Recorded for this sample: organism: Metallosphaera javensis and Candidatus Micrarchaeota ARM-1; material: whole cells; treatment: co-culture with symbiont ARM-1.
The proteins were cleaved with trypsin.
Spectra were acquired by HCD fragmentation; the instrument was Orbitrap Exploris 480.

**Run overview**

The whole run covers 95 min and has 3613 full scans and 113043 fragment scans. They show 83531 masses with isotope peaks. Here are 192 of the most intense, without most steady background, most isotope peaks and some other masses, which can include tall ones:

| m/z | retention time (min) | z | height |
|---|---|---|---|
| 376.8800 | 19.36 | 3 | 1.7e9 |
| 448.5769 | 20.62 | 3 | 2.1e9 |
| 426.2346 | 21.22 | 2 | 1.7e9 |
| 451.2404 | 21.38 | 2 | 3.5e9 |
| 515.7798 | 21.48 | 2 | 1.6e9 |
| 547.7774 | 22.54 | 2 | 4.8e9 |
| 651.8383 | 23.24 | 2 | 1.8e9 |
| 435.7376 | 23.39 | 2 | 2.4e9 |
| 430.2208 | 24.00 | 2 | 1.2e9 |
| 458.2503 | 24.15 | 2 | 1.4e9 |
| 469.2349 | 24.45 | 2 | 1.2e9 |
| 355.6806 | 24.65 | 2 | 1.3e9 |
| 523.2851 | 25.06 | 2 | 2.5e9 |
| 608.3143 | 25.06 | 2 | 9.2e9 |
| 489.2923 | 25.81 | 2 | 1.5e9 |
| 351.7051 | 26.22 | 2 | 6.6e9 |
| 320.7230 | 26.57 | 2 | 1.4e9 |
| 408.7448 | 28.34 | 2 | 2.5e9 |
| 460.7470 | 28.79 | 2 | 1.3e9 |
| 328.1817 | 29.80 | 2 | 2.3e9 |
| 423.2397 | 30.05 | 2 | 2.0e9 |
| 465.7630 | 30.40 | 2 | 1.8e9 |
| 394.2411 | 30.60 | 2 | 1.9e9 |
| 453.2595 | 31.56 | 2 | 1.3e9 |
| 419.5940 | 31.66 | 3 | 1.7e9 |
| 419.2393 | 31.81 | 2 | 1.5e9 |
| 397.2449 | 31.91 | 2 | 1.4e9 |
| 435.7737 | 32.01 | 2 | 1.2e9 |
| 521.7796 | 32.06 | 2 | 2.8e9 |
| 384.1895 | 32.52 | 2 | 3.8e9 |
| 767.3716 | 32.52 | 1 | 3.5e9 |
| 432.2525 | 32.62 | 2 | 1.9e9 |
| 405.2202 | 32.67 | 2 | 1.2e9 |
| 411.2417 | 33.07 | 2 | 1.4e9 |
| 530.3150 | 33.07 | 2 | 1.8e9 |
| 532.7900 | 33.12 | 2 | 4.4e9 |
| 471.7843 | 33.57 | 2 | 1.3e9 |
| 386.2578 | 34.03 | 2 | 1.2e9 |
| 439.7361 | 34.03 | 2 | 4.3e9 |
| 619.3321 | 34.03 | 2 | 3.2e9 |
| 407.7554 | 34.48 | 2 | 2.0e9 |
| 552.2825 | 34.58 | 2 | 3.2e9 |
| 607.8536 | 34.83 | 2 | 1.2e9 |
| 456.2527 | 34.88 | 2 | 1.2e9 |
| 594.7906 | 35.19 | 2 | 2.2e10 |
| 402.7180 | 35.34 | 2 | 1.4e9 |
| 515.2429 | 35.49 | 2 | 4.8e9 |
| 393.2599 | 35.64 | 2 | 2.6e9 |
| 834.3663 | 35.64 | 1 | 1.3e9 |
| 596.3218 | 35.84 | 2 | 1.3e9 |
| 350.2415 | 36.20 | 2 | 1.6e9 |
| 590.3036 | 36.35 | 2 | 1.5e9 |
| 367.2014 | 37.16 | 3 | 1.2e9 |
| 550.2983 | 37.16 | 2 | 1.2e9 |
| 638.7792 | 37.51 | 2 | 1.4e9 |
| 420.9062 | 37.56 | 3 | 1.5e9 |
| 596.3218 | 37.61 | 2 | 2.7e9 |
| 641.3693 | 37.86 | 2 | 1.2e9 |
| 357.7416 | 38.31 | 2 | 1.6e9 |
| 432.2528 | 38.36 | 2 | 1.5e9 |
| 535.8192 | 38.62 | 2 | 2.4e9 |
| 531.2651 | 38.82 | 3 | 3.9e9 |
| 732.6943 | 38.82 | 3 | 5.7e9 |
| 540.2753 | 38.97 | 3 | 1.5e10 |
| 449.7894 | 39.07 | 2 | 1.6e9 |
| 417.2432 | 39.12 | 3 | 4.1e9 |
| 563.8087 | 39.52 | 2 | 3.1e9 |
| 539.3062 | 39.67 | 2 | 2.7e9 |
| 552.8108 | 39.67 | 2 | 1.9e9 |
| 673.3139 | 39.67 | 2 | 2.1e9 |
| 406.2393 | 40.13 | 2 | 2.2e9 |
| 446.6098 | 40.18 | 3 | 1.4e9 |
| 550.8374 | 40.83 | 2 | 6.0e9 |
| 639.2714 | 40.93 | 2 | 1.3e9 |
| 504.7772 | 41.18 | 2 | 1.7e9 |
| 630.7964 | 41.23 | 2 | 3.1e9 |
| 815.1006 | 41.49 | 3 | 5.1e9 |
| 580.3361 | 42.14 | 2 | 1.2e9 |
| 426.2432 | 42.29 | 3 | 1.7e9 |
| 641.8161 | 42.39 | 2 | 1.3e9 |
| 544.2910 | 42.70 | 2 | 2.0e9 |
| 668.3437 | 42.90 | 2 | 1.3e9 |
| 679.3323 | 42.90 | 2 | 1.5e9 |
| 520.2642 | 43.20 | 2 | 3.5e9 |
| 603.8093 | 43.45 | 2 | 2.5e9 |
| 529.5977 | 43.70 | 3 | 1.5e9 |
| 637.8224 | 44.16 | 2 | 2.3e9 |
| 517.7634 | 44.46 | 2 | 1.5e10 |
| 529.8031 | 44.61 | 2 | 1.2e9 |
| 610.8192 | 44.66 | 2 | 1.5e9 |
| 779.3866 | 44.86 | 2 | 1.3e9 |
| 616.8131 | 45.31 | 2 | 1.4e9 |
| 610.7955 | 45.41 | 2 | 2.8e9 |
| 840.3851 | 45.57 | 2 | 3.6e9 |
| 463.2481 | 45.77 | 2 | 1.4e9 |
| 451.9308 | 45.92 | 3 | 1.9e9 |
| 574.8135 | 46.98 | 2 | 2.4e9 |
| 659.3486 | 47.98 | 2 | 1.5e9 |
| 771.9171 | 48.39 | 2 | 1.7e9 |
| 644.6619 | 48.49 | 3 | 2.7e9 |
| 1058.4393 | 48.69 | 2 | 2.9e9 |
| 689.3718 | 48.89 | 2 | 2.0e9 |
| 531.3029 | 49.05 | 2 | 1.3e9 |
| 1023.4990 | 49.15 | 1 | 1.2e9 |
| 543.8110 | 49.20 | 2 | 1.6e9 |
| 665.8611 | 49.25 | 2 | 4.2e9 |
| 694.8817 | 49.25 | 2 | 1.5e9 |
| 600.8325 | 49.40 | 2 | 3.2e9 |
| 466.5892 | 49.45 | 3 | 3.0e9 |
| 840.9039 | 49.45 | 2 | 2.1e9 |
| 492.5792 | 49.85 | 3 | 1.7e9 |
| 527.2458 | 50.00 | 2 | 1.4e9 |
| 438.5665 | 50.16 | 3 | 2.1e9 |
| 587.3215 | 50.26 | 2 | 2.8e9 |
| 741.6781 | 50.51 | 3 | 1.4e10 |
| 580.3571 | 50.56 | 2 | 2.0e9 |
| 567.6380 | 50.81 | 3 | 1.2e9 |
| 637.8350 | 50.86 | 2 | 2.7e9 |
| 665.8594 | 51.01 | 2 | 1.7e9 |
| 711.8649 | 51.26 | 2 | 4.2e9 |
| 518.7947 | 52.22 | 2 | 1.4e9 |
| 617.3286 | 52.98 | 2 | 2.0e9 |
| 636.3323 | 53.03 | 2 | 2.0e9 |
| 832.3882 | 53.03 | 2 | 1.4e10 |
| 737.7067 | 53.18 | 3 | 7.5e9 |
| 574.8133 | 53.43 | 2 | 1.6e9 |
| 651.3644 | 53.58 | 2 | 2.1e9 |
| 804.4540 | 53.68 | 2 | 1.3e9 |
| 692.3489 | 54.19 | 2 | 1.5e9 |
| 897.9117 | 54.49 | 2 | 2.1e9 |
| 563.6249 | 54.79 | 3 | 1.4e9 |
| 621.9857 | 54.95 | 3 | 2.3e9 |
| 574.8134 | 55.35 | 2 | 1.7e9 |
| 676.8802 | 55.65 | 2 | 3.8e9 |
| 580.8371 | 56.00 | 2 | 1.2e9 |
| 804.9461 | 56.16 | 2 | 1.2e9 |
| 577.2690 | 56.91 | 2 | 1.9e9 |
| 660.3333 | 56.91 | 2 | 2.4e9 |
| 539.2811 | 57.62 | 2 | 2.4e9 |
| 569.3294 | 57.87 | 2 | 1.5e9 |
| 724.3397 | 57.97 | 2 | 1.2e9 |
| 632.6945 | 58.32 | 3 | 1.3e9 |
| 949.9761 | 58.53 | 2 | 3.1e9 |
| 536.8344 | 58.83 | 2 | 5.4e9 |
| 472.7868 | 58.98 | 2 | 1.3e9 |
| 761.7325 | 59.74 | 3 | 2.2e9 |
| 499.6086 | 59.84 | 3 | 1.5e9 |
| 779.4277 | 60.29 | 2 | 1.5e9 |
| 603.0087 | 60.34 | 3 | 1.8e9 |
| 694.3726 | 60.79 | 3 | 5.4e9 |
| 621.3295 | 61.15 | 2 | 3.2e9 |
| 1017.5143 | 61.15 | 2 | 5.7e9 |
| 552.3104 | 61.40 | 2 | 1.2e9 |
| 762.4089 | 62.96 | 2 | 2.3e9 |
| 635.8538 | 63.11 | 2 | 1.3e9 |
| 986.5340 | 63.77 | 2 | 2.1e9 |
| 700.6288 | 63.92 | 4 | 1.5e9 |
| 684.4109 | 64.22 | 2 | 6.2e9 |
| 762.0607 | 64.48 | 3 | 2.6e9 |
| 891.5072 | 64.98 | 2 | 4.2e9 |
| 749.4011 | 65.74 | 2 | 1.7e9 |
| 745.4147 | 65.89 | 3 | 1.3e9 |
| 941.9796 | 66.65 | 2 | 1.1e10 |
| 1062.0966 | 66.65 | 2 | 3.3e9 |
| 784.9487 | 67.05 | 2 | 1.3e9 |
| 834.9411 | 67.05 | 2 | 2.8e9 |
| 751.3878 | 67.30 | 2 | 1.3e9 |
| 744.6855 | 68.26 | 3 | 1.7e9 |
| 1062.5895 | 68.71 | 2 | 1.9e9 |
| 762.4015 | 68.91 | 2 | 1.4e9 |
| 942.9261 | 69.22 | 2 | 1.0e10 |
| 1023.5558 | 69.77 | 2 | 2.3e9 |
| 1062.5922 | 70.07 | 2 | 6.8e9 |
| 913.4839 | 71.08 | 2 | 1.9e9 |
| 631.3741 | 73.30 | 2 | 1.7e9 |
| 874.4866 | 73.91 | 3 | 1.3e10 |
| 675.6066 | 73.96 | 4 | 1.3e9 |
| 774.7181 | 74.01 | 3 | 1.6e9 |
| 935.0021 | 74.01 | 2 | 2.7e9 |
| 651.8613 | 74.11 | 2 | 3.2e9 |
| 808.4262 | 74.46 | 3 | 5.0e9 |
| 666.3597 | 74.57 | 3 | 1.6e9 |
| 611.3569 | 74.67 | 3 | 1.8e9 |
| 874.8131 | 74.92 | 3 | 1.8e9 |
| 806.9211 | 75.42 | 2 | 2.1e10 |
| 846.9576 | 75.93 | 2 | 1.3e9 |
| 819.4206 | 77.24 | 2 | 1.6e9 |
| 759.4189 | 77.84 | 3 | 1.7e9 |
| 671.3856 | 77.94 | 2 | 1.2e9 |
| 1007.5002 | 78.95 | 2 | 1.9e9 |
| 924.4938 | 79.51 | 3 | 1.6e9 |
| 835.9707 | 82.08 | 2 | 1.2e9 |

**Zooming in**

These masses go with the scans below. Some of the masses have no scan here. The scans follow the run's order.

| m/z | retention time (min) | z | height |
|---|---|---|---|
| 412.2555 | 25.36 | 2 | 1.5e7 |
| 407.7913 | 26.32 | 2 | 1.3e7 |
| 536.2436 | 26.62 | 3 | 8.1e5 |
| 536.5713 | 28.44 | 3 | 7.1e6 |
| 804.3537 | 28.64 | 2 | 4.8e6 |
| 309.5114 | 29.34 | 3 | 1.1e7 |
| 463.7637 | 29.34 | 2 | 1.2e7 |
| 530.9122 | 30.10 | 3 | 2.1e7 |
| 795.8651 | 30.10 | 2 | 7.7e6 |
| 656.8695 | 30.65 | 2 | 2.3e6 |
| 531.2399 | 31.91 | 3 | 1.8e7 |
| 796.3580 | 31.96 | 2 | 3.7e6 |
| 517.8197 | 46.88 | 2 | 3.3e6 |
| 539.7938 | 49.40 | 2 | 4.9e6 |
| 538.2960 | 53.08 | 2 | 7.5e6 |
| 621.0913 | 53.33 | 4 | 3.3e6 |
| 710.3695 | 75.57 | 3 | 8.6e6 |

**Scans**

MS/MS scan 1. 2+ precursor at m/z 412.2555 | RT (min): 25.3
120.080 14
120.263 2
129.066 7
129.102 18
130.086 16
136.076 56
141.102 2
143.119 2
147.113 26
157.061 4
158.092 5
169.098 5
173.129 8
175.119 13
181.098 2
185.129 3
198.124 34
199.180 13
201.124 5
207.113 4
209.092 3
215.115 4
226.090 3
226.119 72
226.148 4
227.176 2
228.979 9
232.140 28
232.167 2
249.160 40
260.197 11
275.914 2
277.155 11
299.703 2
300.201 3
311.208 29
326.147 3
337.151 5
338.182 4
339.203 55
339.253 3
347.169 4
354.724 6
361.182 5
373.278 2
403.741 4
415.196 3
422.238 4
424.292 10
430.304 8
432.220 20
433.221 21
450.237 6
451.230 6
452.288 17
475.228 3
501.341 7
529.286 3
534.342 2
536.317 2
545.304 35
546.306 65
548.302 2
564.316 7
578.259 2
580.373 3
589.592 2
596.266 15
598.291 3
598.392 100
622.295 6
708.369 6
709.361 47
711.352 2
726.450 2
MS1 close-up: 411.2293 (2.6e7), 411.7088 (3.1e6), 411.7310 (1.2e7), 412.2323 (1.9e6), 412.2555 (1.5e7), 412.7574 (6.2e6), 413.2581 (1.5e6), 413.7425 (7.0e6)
Call: PQPAGLIK [0.99]
Peak annotations:
int AG 129.066
y1-H2O 129.102
y1-NH3 130.086
int PA-CO 141.102
y1 147.113
int PA 169.098
a2 198.124
int LI-CO 199.180
b2-NH3 209.092
b2 226.119
int LI 227.176
y2 260.197
y6(2+) 299.703
int PAGL 339.203
y3 373.278
parent-NH3(2+) 403.741
y4 430.304
b5-H2O 433.221
b5 451.230
int PAGLI 452.288
y5 501.341
a6 536.317
b6-H2O 546.306
b6 564.316
y6 598.392
y7 726.450

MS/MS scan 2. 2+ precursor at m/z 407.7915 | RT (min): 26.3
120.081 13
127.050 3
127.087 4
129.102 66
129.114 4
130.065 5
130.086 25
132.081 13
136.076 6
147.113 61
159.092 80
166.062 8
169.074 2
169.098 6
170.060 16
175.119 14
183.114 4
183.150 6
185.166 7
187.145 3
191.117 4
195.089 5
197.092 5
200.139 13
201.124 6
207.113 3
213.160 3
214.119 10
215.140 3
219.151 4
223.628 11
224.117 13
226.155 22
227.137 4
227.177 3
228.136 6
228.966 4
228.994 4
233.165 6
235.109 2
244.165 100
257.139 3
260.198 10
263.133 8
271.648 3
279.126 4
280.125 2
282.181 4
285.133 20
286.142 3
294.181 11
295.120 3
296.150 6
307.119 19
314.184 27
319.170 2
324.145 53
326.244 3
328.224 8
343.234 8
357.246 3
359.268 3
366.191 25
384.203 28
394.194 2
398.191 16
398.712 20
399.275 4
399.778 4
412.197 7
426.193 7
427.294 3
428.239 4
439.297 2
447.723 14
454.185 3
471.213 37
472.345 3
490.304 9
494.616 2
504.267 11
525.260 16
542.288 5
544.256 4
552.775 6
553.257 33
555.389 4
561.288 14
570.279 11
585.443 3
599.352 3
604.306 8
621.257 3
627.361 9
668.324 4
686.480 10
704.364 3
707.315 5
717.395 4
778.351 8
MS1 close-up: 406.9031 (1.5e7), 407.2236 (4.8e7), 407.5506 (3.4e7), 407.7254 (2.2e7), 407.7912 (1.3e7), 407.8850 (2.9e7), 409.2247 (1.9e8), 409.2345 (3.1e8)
Call: KTLLVIK [0.75] / KTILVIK [0.15]
Peak annotations, taking the likeliest candidate:
y1-H2O 129.102
y1-NH3 130.086
y1 147.113
y2 260.198
b3 343.234
y3 359.268
parent-NH3(2+) 399.275
parent-NH3(2+) M+1 399.778
b4-NH3 439.297
y4 472.345
b5 555.389
y5 585.443
y6 686.480

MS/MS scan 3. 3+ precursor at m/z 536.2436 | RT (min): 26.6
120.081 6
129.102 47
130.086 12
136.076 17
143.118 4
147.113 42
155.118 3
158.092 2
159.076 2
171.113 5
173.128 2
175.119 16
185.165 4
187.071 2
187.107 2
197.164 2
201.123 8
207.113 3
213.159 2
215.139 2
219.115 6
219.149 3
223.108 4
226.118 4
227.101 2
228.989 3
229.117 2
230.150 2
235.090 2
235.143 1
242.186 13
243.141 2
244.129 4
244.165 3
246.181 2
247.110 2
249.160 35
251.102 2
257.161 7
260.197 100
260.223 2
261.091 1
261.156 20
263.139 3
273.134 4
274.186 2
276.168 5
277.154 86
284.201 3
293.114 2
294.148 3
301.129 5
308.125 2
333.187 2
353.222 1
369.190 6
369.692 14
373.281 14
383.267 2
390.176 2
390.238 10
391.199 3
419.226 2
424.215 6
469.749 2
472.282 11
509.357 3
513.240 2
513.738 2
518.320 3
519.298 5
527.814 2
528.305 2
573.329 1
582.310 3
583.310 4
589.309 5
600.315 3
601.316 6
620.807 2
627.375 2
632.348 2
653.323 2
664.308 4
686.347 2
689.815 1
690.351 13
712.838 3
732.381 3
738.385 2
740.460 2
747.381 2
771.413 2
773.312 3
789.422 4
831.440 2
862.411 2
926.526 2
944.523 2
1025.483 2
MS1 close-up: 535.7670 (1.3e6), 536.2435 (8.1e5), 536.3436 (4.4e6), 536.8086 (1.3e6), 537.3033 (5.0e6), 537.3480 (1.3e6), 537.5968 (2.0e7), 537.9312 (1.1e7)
Call: M[Oxidation]VSFTYDDNGKTGR [0.90]
Peak annotations:
immonium F 120.081
immonium Y 136.076
y1-NH3 158.092
y1 175.119
a2 219.115
b2 247.110
y3 333.187
y9(2+) 513.240
y9(2+) M+1 513.738
y6 632.348
y7 747.381
y8 862.411
y9 1025.483

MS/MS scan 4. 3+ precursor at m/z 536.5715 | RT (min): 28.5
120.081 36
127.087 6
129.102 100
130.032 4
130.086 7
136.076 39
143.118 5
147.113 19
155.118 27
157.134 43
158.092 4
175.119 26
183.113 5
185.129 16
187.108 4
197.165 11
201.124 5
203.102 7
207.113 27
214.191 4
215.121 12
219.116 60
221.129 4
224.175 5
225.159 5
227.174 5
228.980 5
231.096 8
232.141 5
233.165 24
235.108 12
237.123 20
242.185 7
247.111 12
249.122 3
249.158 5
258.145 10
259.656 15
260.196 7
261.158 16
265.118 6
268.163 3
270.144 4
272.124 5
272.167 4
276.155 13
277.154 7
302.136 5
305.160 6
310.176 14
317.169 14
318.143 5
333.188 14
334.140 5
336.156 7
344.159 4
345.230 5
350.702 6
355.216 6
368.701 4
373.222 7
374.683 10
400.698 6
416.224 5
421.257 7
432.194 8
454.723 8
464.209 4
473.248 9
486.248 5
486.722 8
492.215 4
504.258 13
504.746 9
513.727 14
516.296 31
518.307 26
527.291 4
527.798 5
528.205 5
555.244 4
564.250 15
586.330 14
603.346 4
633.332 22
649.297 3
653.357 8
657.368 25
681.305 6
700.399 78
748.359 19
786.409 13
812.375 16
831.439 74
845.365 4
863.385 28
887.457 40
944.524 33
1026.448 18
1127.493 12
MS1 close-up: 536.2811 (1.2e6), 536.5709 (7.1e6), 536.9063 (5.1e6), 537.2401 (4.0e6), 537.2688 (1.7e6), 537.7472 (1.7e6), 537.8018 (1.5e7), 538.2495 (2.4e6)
Against scan 3, this peptide measures about 0.98 Da heavier. The peaks in common include that scan's b2, y1 and y3. Moved by the same mass, divided by the ion's charge: scan 3's y6 to 633.332, y7 to 748.359, y8 to 863.385, y9 to 1026.448, y9(2+) to 513.727.
Call: M[Oxidation]VSFTYDDN[Deamidated]GKTGR [0.99]
Peak annotations:
immonium F 120.081
immonium Y 136.076
y1-NH3 158.092
y1 175.119
b2-CH4SO 183.113
a2 219.116
y2 232.141
b2 247.111
y5(2+) 259.656
b3-CH4SO 270.144
y6(2+) 317.169
int SFT-H2O 318.143
y3 333.188
b3 334.140
int SFT 336.156
y7(2+) 374.683
y8(2+) 432.194
y9(2+) 513.727
y5 518.307
y10-H2O(2+) 555.244
y10(2+) 564.250
y6 633.332
y12(2+) 681.305
y7 748.359
y8 863.385
y9 1026.448
y10 1127.493

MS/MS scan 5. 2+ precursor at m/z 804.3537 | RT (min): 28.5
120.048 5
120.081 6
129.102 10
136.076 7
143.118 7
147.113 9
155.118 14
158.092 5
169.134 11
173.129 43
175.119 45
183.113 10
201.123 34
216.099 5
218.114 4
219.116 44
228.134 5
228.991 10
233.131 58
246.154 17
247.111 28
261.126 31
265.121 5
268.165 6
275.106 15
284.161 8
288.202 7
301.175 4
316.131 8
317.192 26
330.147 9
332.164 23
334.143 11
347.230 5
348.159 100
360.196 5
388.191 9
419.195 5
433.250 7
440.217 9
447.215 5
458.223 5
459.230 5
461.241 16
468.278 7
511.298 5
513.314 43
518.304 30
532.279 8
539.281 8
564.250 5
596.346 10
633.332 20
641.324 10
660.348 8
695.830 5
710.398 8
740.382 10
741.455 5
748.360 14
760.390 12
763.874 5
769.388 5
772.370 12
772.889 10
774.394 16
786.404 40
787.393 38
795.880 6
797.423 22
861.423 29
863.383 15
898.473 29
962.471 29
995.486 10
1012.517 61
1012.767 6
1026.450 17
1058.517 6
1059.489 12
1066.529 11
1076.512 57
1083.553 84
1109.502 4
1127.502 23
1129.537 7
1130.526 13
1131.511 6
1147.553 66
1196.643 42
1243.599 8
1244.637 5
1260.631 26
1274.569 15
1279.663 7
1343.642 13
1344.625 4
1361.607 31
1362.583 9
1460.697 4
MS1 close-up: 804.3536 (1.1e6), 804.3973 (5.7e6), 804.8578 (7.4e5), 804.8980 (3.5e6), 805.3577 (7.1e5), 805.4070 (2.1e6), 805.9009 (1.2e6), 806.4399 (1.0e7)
The same neutral mass as scan 4, in a different charge state and at about the same time. Shared peaks include scan 4's y1, y5, y6, y7, y8, y9, y10 and y10(2+).
Call: M[Oxidation]VSFTYDDN[Deamidated]GKTGR [0.99]
Peak annotations:
a1 120.048
immonium F 120.081
immonium Y 136.076
y1-NH3 158.092
y1 175.119
b2-CH4SO 183.113
a2 219.116
b2 247.111
b3-H2O 316.131
b3 334.143
y5 518.304
y10(2+) 564.250
y6 633.332
y7 748.360
y8 863.383
y9 1026.450
y10 1127.502
y11 1274.569
y12 1361.607

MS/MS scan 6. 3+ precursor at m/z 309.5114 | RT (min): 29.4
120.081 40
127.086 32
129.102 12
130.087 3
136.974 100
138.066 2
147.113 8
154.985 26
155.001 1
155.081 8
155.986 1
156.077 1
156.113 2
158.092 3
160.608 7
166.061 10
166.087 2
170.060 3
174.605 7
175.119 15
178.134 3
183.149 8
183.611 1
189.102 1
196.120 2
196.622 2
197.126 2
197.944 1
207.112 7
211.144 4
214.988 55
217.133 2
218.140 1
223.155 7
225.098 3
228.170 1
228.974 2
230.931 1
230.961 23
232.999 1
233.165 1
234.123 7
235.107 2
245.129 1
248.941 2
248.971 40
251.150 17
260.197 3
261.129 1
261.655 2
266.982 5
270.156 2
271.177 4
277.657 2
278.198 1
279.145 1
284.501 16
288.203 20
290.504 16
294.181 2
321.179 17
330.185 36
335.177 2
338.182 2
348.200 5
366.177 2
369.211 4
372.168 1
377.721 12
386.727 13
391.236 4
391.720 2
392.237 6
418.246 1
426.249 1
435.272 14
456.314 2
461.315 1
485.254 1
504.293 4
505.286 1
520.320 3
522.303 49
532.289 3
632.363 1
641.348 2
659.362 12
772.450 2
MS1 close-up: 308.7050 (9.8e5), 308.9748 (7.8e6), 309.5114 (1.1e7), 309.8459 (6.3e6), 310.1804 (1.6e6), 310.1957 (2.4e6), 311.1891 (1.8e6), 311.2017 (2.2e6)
Call: GPLHSFLR [0.99]
Peak annotations:
immonium F 120.081
a2 127.086
b2 155.081
y1-NH3 158.092
y1 175.119
y3(2+) 218.140
y4(2+) 261.655
y2-NH3 271.177
y2 288.203
y7(3+) 290.504
y5-H2O(2+) 321.179
y5(2+) 330.185
int LHS 338.182
int PLH 348.200
int HSF 372.168
y6-H2O(2+) 377.721
y6(2+) 386.727
y3-NH3 418.246
y7-H2O(2+) 426.249
y3 435.272
int LHSF 485.254
y4-H2O 504.293
y4 522.303
y5-H2O 641.348
y5 659.362
y6 772.450

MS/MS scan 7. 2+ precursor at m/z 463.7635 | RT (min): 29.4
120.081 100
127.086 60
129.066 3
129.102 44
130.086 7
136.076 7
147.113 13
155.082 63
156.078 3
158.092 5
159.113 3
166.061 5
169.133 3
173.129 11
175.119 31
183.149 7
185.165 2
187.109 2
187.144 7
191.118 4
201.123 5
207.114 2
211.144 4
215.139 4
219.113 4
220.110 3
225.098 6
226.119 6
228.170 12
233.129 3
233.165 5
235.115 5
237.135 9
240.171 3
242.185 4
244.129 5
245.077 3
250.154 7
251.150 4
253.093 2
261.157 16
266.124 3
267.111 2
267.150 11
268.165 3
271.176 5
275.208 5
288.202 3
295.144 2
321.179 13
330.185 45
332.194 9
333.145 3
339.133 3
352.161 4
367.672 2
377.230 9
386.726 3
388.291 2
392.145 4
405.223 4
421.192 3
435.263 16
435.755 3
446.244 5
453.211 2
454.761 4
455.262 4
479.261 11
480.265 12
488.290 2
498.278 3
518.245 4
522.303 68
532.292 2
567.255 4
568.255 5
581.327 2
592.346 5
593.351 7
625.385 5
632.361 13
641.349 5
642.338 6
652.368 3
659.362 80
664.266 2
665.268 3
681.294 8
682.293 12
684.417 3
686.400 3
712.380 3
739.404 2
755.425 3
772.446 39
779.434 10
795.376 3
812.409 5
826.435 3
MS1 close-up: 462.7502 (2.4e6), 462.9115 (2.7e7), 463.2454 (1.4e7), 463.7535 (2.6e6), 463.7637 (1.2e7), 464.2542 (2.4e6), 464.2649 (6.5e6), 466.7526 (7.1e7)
Same neutral mass as scan 6, in a different charge state and at about the same time. Recurring here: scan 6's b2, y1, y2, y4, y5, y5(2+), y6 and y6(2+).
Call: GPLHSFLR [0.99]
Peak annotations:
immonium F 120.081
a2 127.086
b2 155.082
y1-NH3 158.092
y1 175.119
int PL-CO 183.149
int PL 211.144
int HS 225.098
a3 240.171
b3-H2O 250.154
int LH 251.150
b3 268.165
y2-NH3 271.176
y2 288.202
y5-H2O(2+) 321.179
y5(2+) 330.185
a4 377.230
y6(2+) 386.726
b4 405.223
parent-H2O(2+) 454.761
parent-H2O(2+) M+1 455.262
y4 522.303
y5-H2O 641.349
y5-NH3 642.338
y5 659.362
y6-NH3 755.425
y6 772.446

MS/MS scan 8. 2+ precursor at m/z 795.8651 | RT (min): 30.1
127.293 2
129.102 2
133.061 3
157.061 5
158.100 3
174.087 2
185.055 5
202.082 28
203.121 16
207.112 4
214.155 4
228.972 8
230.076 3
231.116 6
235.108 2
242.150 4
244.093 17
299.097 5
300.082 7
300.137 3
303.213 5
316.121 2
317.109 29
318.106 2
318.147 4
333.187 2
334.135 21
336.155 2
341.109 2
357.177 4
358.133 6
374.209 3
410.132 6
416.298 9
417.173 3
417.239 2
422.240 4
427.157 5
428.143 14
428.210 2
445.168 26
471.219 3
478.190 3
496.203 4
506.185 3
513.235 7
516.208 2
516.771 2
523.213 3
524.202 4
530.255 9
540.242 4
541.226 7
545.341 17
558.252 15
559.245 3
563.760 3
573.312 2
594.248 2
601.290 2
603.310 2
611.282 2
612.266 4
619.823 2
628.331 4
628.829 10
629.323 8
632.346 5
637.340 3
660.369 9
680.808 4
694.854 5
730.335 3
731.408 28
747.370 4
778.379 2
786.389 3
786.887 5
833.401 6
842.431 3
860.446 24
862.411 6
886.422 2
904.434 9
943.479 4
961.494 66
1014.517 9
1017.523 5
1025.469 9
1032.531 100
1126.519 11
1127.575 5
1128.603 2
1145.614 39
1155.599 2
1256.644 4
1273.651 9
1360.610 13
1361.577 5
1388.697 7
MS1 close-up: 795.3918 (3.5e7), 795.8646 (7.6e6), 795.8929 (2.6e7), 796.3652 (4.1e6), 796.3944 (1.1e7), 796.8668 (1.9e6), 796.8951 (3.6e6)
Against scan 3, this peptide measures about 15.99 Da lighter. Recurring here: that scan's y3, y6, y7, y8, y9 and y9(2+). Moved by the same mass: that scan's b2 to 231.116.
Call: MVSFTYDDNGKTGR [0.90]
Peak annotations:
a2 203.121
b2 231.116
b3-H2O 300.137
b3 318.147
y3 333.187
y9(2+) 513.235
y10(2+) 563.760
y6 632.346
y12(2+) 680.808
y13(2+) 730.335
y7 747.370
y8 862.411
y9 1025.469
y10 1126.519
y12 1360.610

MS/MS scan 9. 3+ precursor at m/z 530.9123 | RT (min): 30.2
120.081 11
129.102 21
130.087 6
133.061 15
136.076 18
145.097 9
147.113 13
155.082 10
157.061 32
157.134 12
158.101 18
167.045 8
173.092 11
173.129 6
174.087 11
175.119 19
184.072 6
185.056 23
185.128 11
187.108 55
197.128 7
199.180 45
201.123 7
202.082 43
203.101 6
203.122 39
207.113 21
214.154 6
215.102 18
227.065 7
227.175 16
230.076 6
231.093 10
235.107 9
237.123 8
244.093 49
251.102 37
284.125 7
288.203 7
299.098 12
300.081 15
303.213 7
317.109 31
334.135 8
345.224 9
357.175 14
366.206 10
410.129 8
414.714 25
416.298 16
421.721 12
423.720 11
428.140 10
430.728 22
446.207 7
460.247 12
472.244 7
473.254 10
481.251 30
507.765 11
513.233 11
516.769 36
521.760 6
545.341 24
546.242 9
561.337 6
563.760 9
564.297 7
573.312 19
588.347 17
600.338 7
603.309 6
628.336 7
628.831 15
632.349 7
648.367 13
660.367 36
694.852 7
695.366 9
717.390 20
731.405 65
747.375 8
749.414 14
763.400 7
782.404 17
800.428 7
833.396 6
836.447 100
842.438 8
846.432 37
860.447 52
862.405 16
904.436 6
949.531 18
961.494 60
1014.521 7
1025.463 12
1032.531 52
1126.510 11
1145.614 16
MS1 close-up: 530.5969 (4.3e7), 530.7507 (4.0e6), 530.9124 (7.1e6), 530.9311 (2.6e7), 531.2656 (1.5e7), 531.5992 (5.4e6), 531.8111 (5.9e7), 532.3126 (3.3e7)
Same neutral mass as scan 8, at another charge and at about the same time. Recurring here: scan 8's y6, y7, y8, y9, y9(2+), y10 and y10(2+).
Call: MVSFTYDDNGKTGR [0.90]
Peak annotations:
immonium F 120.081
immonium Y 136.076
y1 175.119
a2 203.122
y9(2+) 513.233
y10(2+) 563.760
y6 632.349
y7 747.375
y8 862.405
y9 1025.463
y10 1126.510

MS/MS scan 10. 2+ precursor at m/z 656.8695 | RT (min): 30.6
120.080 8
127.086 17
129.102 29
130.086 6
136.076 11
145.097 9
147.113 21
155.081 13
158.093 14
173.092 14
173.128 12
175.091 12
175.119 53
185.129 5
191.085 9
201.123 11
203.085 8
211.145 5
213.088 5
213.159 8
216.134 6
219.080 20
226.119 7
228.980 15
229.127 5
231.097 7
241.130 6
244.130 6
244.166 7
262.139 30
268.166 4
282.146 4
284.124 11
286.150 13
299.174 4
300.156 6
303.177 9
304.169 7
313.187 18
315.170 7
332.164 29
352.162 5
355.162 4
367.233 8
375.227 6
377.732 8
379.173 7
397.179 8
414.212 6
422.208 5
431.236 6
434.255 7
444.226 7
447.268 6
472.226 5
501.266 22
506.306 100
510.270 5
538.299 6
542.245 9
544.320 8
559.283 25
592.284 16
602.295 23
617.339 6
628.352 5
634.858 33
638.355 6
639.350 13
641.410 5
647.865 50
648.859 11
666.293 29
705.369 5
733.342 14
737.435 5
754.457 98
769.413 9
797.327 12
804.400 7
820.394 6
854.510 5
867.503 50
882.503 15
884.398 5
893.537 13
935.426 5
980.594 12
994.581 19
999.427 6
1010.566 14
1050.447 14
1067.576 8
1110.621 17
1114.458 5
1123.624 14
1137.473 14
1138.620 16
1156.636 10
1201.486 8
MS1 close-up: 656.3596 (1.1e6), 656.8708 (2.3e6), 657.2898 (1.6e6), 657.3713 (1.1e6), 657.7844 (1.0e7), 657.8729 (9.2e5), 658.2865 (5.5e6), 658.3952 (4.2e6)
Call: ATETRPLLQGAR [0.99]
Peak annotations:
a2 145.097
b2-H2O 155.081
y1-NH3 158.093
b2 173.092
y1 175.119
int PL 211.145
int TE-H2O 213.088
y2-NH3 229.127
int TE 231.097
b3-H2O 284.124
y3-NH3 286.150
y3 303.177
y7(2+) 377.732
y4-NH3 414.212
y4 431.236
y8-NH3(2+) 447.268
y9(2+) 506.306
y5 544.320
b5 559.283
parent-H2O(2+) 647.865
y7-NH3 737.435
y7 754.457
b7 769.413
a8 854.510
b8 882.503
y8-NH3 893.537
y9-NH3 994.581
b9 1010.566
b10 1067.576
a11 1110.621
y10-NH3 1123.624
b11 1138.620

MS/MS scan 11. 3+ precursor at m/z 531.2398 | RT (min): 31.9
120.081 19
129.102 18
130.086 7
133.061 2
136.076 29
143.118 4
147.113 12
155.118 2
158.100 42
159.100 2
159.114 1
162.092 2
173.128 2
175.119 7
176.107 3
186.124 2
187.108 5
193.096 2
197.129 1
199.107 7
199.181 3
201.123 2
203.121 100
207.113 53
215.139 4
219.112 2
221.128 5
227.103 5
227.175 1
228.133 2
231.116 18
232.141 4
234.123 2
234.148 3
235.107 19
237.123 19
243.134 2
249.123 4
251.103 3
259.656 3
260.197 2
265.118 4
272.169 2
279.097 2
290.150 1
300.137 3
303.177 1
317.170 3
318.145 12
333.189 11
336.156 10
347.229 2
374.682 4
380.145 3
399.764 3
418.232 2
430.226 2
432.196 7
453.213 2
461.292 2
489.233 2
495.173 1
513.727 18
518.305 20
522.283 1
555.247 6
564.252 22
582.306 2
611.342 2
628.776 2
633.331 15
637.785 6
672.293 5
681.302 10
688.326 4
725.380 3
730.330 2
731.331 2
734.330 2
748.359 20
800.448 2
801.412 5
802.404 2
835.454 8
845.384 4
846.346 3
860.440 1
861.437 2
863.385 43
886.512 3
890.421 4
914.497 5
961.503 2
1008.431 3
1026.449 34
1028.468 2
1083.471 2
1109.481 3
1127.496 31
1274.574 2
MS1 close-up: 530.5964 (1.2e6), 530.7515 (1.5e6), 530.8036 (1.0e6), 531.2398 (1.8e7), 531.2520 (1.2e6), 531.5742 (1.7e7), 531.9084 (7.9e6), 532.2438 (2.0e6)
Against scan 8, this peptide measures about 0.98 Da heavier. Recurring here: that scan's b2, b3 and y3. Shifted by that mass, divided by the ion's charge: scan 8's y6 to 633.331, y7 to 748.359, y8 to 863.385, y9 to 1026.449, y9(2+) to 513.727.
Call: MVSFTYDDN[Deamidated]GKTGR [0.99]
Peak annotations:
immonium F 120.081
immonium Y 136.076
int VS-CO 159.114
y1 175.119
int GK 186.124
int VS 187.108
a2 203.121
int SF-CO 207.113
int FT-CO 221.128
b2 231.116
y2 232.141
int SF 235.107
int TY-CO 237.123
int FT 249.123
int YD-CO 251.103
y5(2+) 259.656
int TY 265.118
int YD 279.097
a3 290.150
b3-H2O 300.137
y6(2+) 317.170
b3 318.145
y3 333.189
int SFT 336.156
y7(2+) 374.682
int TYD 380.145
y8(2+) 432.196
int TYDD 495.173
y9(2+) 513.727
y5 518.305
y10-H2O(2+) 555.247
y10(2+) 564.252
y11-H2O(2+) 628.776
y6 633.331
y11(2+) 637.785
y12-H2O(2+) 672.293
y12(2+) 681.302
y7-NH3 731.331
y7 748.359
y8 863.385
y9-H2O 1008.431
y9 1026.449
y10-H2O 1109.481
y10 1127.496
y11 1274.574

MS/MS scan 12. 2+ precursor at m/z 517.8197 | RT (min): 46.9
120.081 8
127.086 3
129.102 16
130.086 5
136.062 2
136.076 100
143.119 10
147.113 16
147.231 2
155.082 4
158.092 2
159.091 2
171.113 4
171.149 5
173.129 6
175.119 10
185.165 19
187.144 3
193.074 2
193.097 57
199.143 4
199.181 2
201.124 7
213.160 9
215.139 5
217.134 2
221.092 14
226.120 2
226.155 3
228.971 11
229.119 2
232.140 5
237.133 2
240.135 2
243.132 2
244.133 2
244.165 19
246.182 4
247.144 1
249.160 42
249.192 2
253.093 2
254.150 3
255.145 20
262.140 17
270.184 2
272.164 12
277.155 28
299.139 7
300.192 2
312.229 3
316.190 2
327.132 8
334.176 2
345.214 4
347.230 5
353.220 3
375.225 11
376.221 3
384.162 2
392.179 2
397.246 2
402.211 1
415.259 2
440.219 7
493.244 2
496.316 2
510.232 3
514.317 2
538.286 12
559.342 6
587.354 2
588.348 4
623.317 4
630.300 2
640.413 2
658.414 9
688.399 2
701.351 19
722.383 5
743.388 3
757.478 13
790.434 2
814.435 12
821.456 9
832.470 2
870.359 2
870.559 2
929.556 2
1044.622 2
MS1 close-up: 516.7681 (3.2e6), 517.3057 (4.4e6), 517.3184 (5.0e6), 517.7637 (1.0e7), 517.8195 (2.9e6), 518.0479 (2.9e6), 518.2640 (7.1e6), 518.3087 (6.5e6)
Call: YLVVTLTPK isolated at M+1 [0.99]
Peak annotations:
y1-H2O 129.102
y1-NH3 130.086
immonium Y 136.076
y1 147.113
y2-H2O 226.155
y2 244.165
a2 249.160
b2 277.155
int VVT 300.192
int LVV 312.229
y3 345.214
b3 376.221
y5 559.342
y6-H2O 640.413
y6 658.414
y7 757.478
y8 870.559

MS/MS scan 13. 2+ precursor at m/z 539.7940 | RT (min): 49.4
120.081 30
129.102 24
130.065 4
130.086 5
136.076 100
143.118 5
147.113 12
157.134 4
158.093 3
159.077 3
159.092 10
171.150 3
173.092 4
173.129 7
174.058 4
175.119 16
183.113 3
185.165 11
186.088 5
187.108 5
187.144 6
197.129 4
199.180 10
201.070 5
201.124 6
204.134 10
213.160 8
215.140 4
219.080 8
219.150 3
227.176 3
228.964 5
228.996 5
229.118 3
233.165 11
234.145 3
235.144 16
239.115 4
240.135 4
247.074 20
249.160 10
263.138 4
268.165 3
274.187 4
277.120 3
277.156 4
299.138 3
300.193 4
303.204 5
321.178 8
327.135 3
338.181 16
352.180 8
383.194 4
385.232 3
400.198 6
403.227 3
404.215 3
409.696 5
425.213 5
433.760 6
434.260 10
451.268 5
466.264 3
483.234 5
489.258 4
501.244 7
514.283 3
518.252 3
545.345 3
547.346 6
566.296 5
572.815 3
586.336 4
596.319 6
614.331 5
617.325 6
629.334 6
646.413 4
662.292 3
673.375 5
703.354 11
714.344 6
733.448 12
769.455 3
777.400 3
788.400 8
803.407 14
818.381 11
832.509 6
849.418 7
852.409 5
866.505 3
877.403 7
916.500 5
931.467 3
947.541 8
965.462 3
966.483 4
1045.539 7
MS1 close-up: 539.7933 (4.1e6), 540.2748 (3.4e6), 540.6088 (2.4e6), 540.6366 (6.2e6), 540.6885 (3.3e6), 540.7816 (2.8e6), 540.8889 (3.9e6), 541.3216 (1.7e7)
Call: MDVSVIISSK [0.90]
Peak annotations:
y1-H2O 129.102
y1-NH3 130.086
y1 147.113
a2 219.080
y2 234.145
b2 247.074
y3 321.178
y4 434.260
y5 547.346
y6 646.413
y7 733.448
y8 832.509
y9 947.541

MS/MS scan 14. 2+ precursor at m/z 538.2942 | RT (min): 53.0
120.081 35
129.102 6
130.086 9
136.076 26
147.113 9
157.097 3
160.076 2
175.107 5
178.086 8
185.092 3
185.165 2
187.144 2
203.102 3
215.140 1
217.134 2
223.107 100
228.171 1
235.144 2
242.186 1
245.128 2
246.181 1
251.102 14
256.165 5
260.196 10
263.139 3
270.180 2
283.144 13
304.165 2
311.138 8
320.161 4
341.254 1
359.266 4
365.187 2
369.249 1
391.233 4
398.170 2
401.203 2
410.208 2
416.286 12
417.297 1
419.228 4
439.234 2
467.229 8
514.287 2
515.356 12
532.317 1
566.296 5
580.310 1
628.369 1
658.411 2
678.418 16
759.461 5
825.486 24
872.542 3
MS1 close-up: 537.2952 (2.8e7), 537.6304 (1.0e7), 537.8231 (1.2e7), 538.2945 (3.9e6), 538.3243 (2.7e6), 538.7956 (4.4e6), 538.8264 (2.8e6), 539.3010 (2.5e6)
Call: SYFYVGVIK [0.99]
Peak annotations:
immonium F 120.081
y1-H2O 129.102
y1-NH3 130.086
immonium Y 136.076
y1 147.113
int VG 157.097
a2 223.107
int YV-CO 235.144
y2-H2O 242.186
b2 251.102
int VGV 256.165
y2 260.196
int YV 263.139
int GVI 270.180
int YF-CO 283.144
int YF 311.138
int YVG 320.161
y3-H2O 341.254
y3 359.266
int VGVI 369.249
b3 398.170
int FYV 410.208
y4 416.286
int YVGV 419.228
int FYVG 467.229
y5 515.356
y6 678.418
y7 825.486

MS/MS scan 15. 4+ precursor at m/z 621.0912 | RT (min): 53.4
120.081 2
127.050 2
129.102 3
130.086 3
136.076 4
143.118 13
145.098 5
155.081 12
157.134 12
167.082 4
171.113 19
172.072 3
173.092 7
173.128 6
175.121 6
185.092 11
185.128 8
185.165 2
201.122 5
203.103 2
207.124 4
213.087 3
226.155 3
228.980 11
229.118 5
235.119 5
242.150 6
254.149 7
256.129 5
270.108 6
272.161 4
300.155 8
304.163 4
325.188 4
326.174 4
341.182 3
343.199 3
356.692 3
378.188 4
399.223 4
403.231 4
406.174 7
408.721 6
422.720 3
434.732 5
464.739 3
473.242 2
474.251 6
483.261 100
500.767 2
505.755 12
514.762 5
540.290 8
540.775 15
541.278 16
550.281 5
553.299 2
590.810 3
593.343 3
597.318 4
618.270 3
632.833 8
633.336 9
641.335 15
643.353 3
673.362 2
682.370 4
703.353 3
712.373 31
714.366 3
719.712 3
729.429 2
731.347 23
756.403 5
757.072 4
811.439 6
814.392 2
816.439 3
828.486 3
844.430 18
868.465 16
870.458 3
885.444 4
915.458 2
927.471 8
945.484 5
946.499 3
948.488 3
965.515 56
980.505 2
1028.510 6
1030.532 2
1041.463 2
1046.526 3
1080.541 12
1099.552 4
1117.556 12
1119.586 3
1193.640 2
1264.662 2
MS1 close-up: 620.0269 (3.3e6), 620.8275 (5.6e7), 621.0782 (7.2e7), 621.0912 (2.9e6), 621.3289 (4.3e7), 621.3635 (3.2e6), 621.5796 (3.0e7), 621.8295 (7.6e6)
Call: no confident match

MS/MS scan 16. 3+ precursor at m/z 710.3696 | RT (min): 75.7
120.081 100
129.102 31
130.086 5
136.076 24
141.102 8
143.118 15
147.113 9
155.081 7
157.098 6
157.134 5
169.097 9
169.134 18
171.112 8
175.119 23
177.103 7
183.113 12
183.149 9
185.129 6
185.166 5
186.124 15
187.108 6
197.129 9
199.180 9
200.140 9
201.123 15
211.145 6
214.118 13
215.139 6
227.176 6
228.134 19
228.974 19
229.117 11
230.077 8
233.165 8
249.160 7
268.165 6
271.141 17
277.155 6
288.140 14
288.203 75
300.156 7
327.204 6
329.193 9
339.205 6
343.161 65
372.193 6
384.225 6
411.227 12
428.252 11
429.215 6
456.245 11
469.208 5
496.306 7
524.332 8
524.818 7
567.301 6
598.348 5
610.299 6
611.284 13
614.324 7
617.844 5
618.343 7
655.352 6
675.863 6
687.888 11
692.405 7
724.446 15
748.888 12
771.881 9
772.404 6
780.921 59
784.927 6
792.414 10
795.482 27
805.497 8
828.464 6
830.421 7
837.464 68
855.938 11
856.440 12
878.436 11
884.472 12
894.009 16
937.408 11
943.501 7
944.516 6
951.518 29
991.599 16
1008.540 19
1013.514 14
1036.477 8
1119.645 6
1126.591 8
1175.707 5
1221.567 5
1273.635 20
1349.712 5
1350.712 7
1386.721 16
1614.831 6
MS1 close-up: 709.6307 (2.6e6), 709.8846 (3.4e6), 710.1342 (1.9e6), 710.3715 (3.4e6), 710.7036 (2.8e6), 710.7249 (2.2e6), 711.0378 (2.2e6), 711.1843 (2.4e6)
Call: ASFVDIFDDGEKLQLYLR [0.90]
Peak annotations:
immonium F 120.081
immonium Y 136.076
y1 175.119
b3-H2O 288.140
y2 288.203
int GEKL 428.252
y10(2+) 617.844
y10(2+) M+1 618.343
y5 692.405
y12(2+) 748.888
y6 805.497
y9 1119.645
y11 1349.712
y11 M+1 1350.712

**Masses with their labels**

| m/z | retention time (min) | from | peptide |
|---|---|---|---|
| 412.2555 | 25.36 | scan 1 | PQPAGLIK |
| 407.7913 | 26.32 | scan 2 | KTLLVIK (I or L uncertain) |
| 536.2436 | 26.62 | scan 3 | M[Oxidation]VSFTYDDNGKTGR |
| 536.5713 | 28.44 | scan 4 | M[Oxidation]VSFTYDDN[Deamidated]GKTGR |
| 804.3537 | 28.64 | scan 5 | M[Oxidation]VSFTYDDN[Deamidated]GKTGR |
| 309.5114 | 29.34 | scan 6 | GPLHSFLR |
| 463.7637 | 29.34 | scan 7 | GPLHSFLR |
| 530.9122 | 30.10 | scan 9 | MVSFTYDDNGKTGR |
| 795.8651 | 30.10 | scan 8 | MVSFTYDDNGKTGR |
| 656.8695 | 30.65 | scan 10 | ATETRPLLQGAR |
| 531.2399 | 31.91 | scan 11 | MVSFTYDDN[Deamidated]GKTGR |
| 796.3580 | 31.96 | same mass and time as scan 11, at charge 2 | MVSFTYDDN[Deamidated]GKTGR |
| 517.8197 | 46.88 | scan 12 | YLVVTLTPK isolated at M+1 |
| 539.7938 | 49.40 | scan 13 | MDVSVIISSK |
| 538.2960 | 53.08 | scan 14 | SYFYVGVIK |
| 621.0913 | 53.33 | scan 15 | unknown |
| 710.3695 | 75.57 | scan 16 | ASFVDIFDDGEKLQLYLR |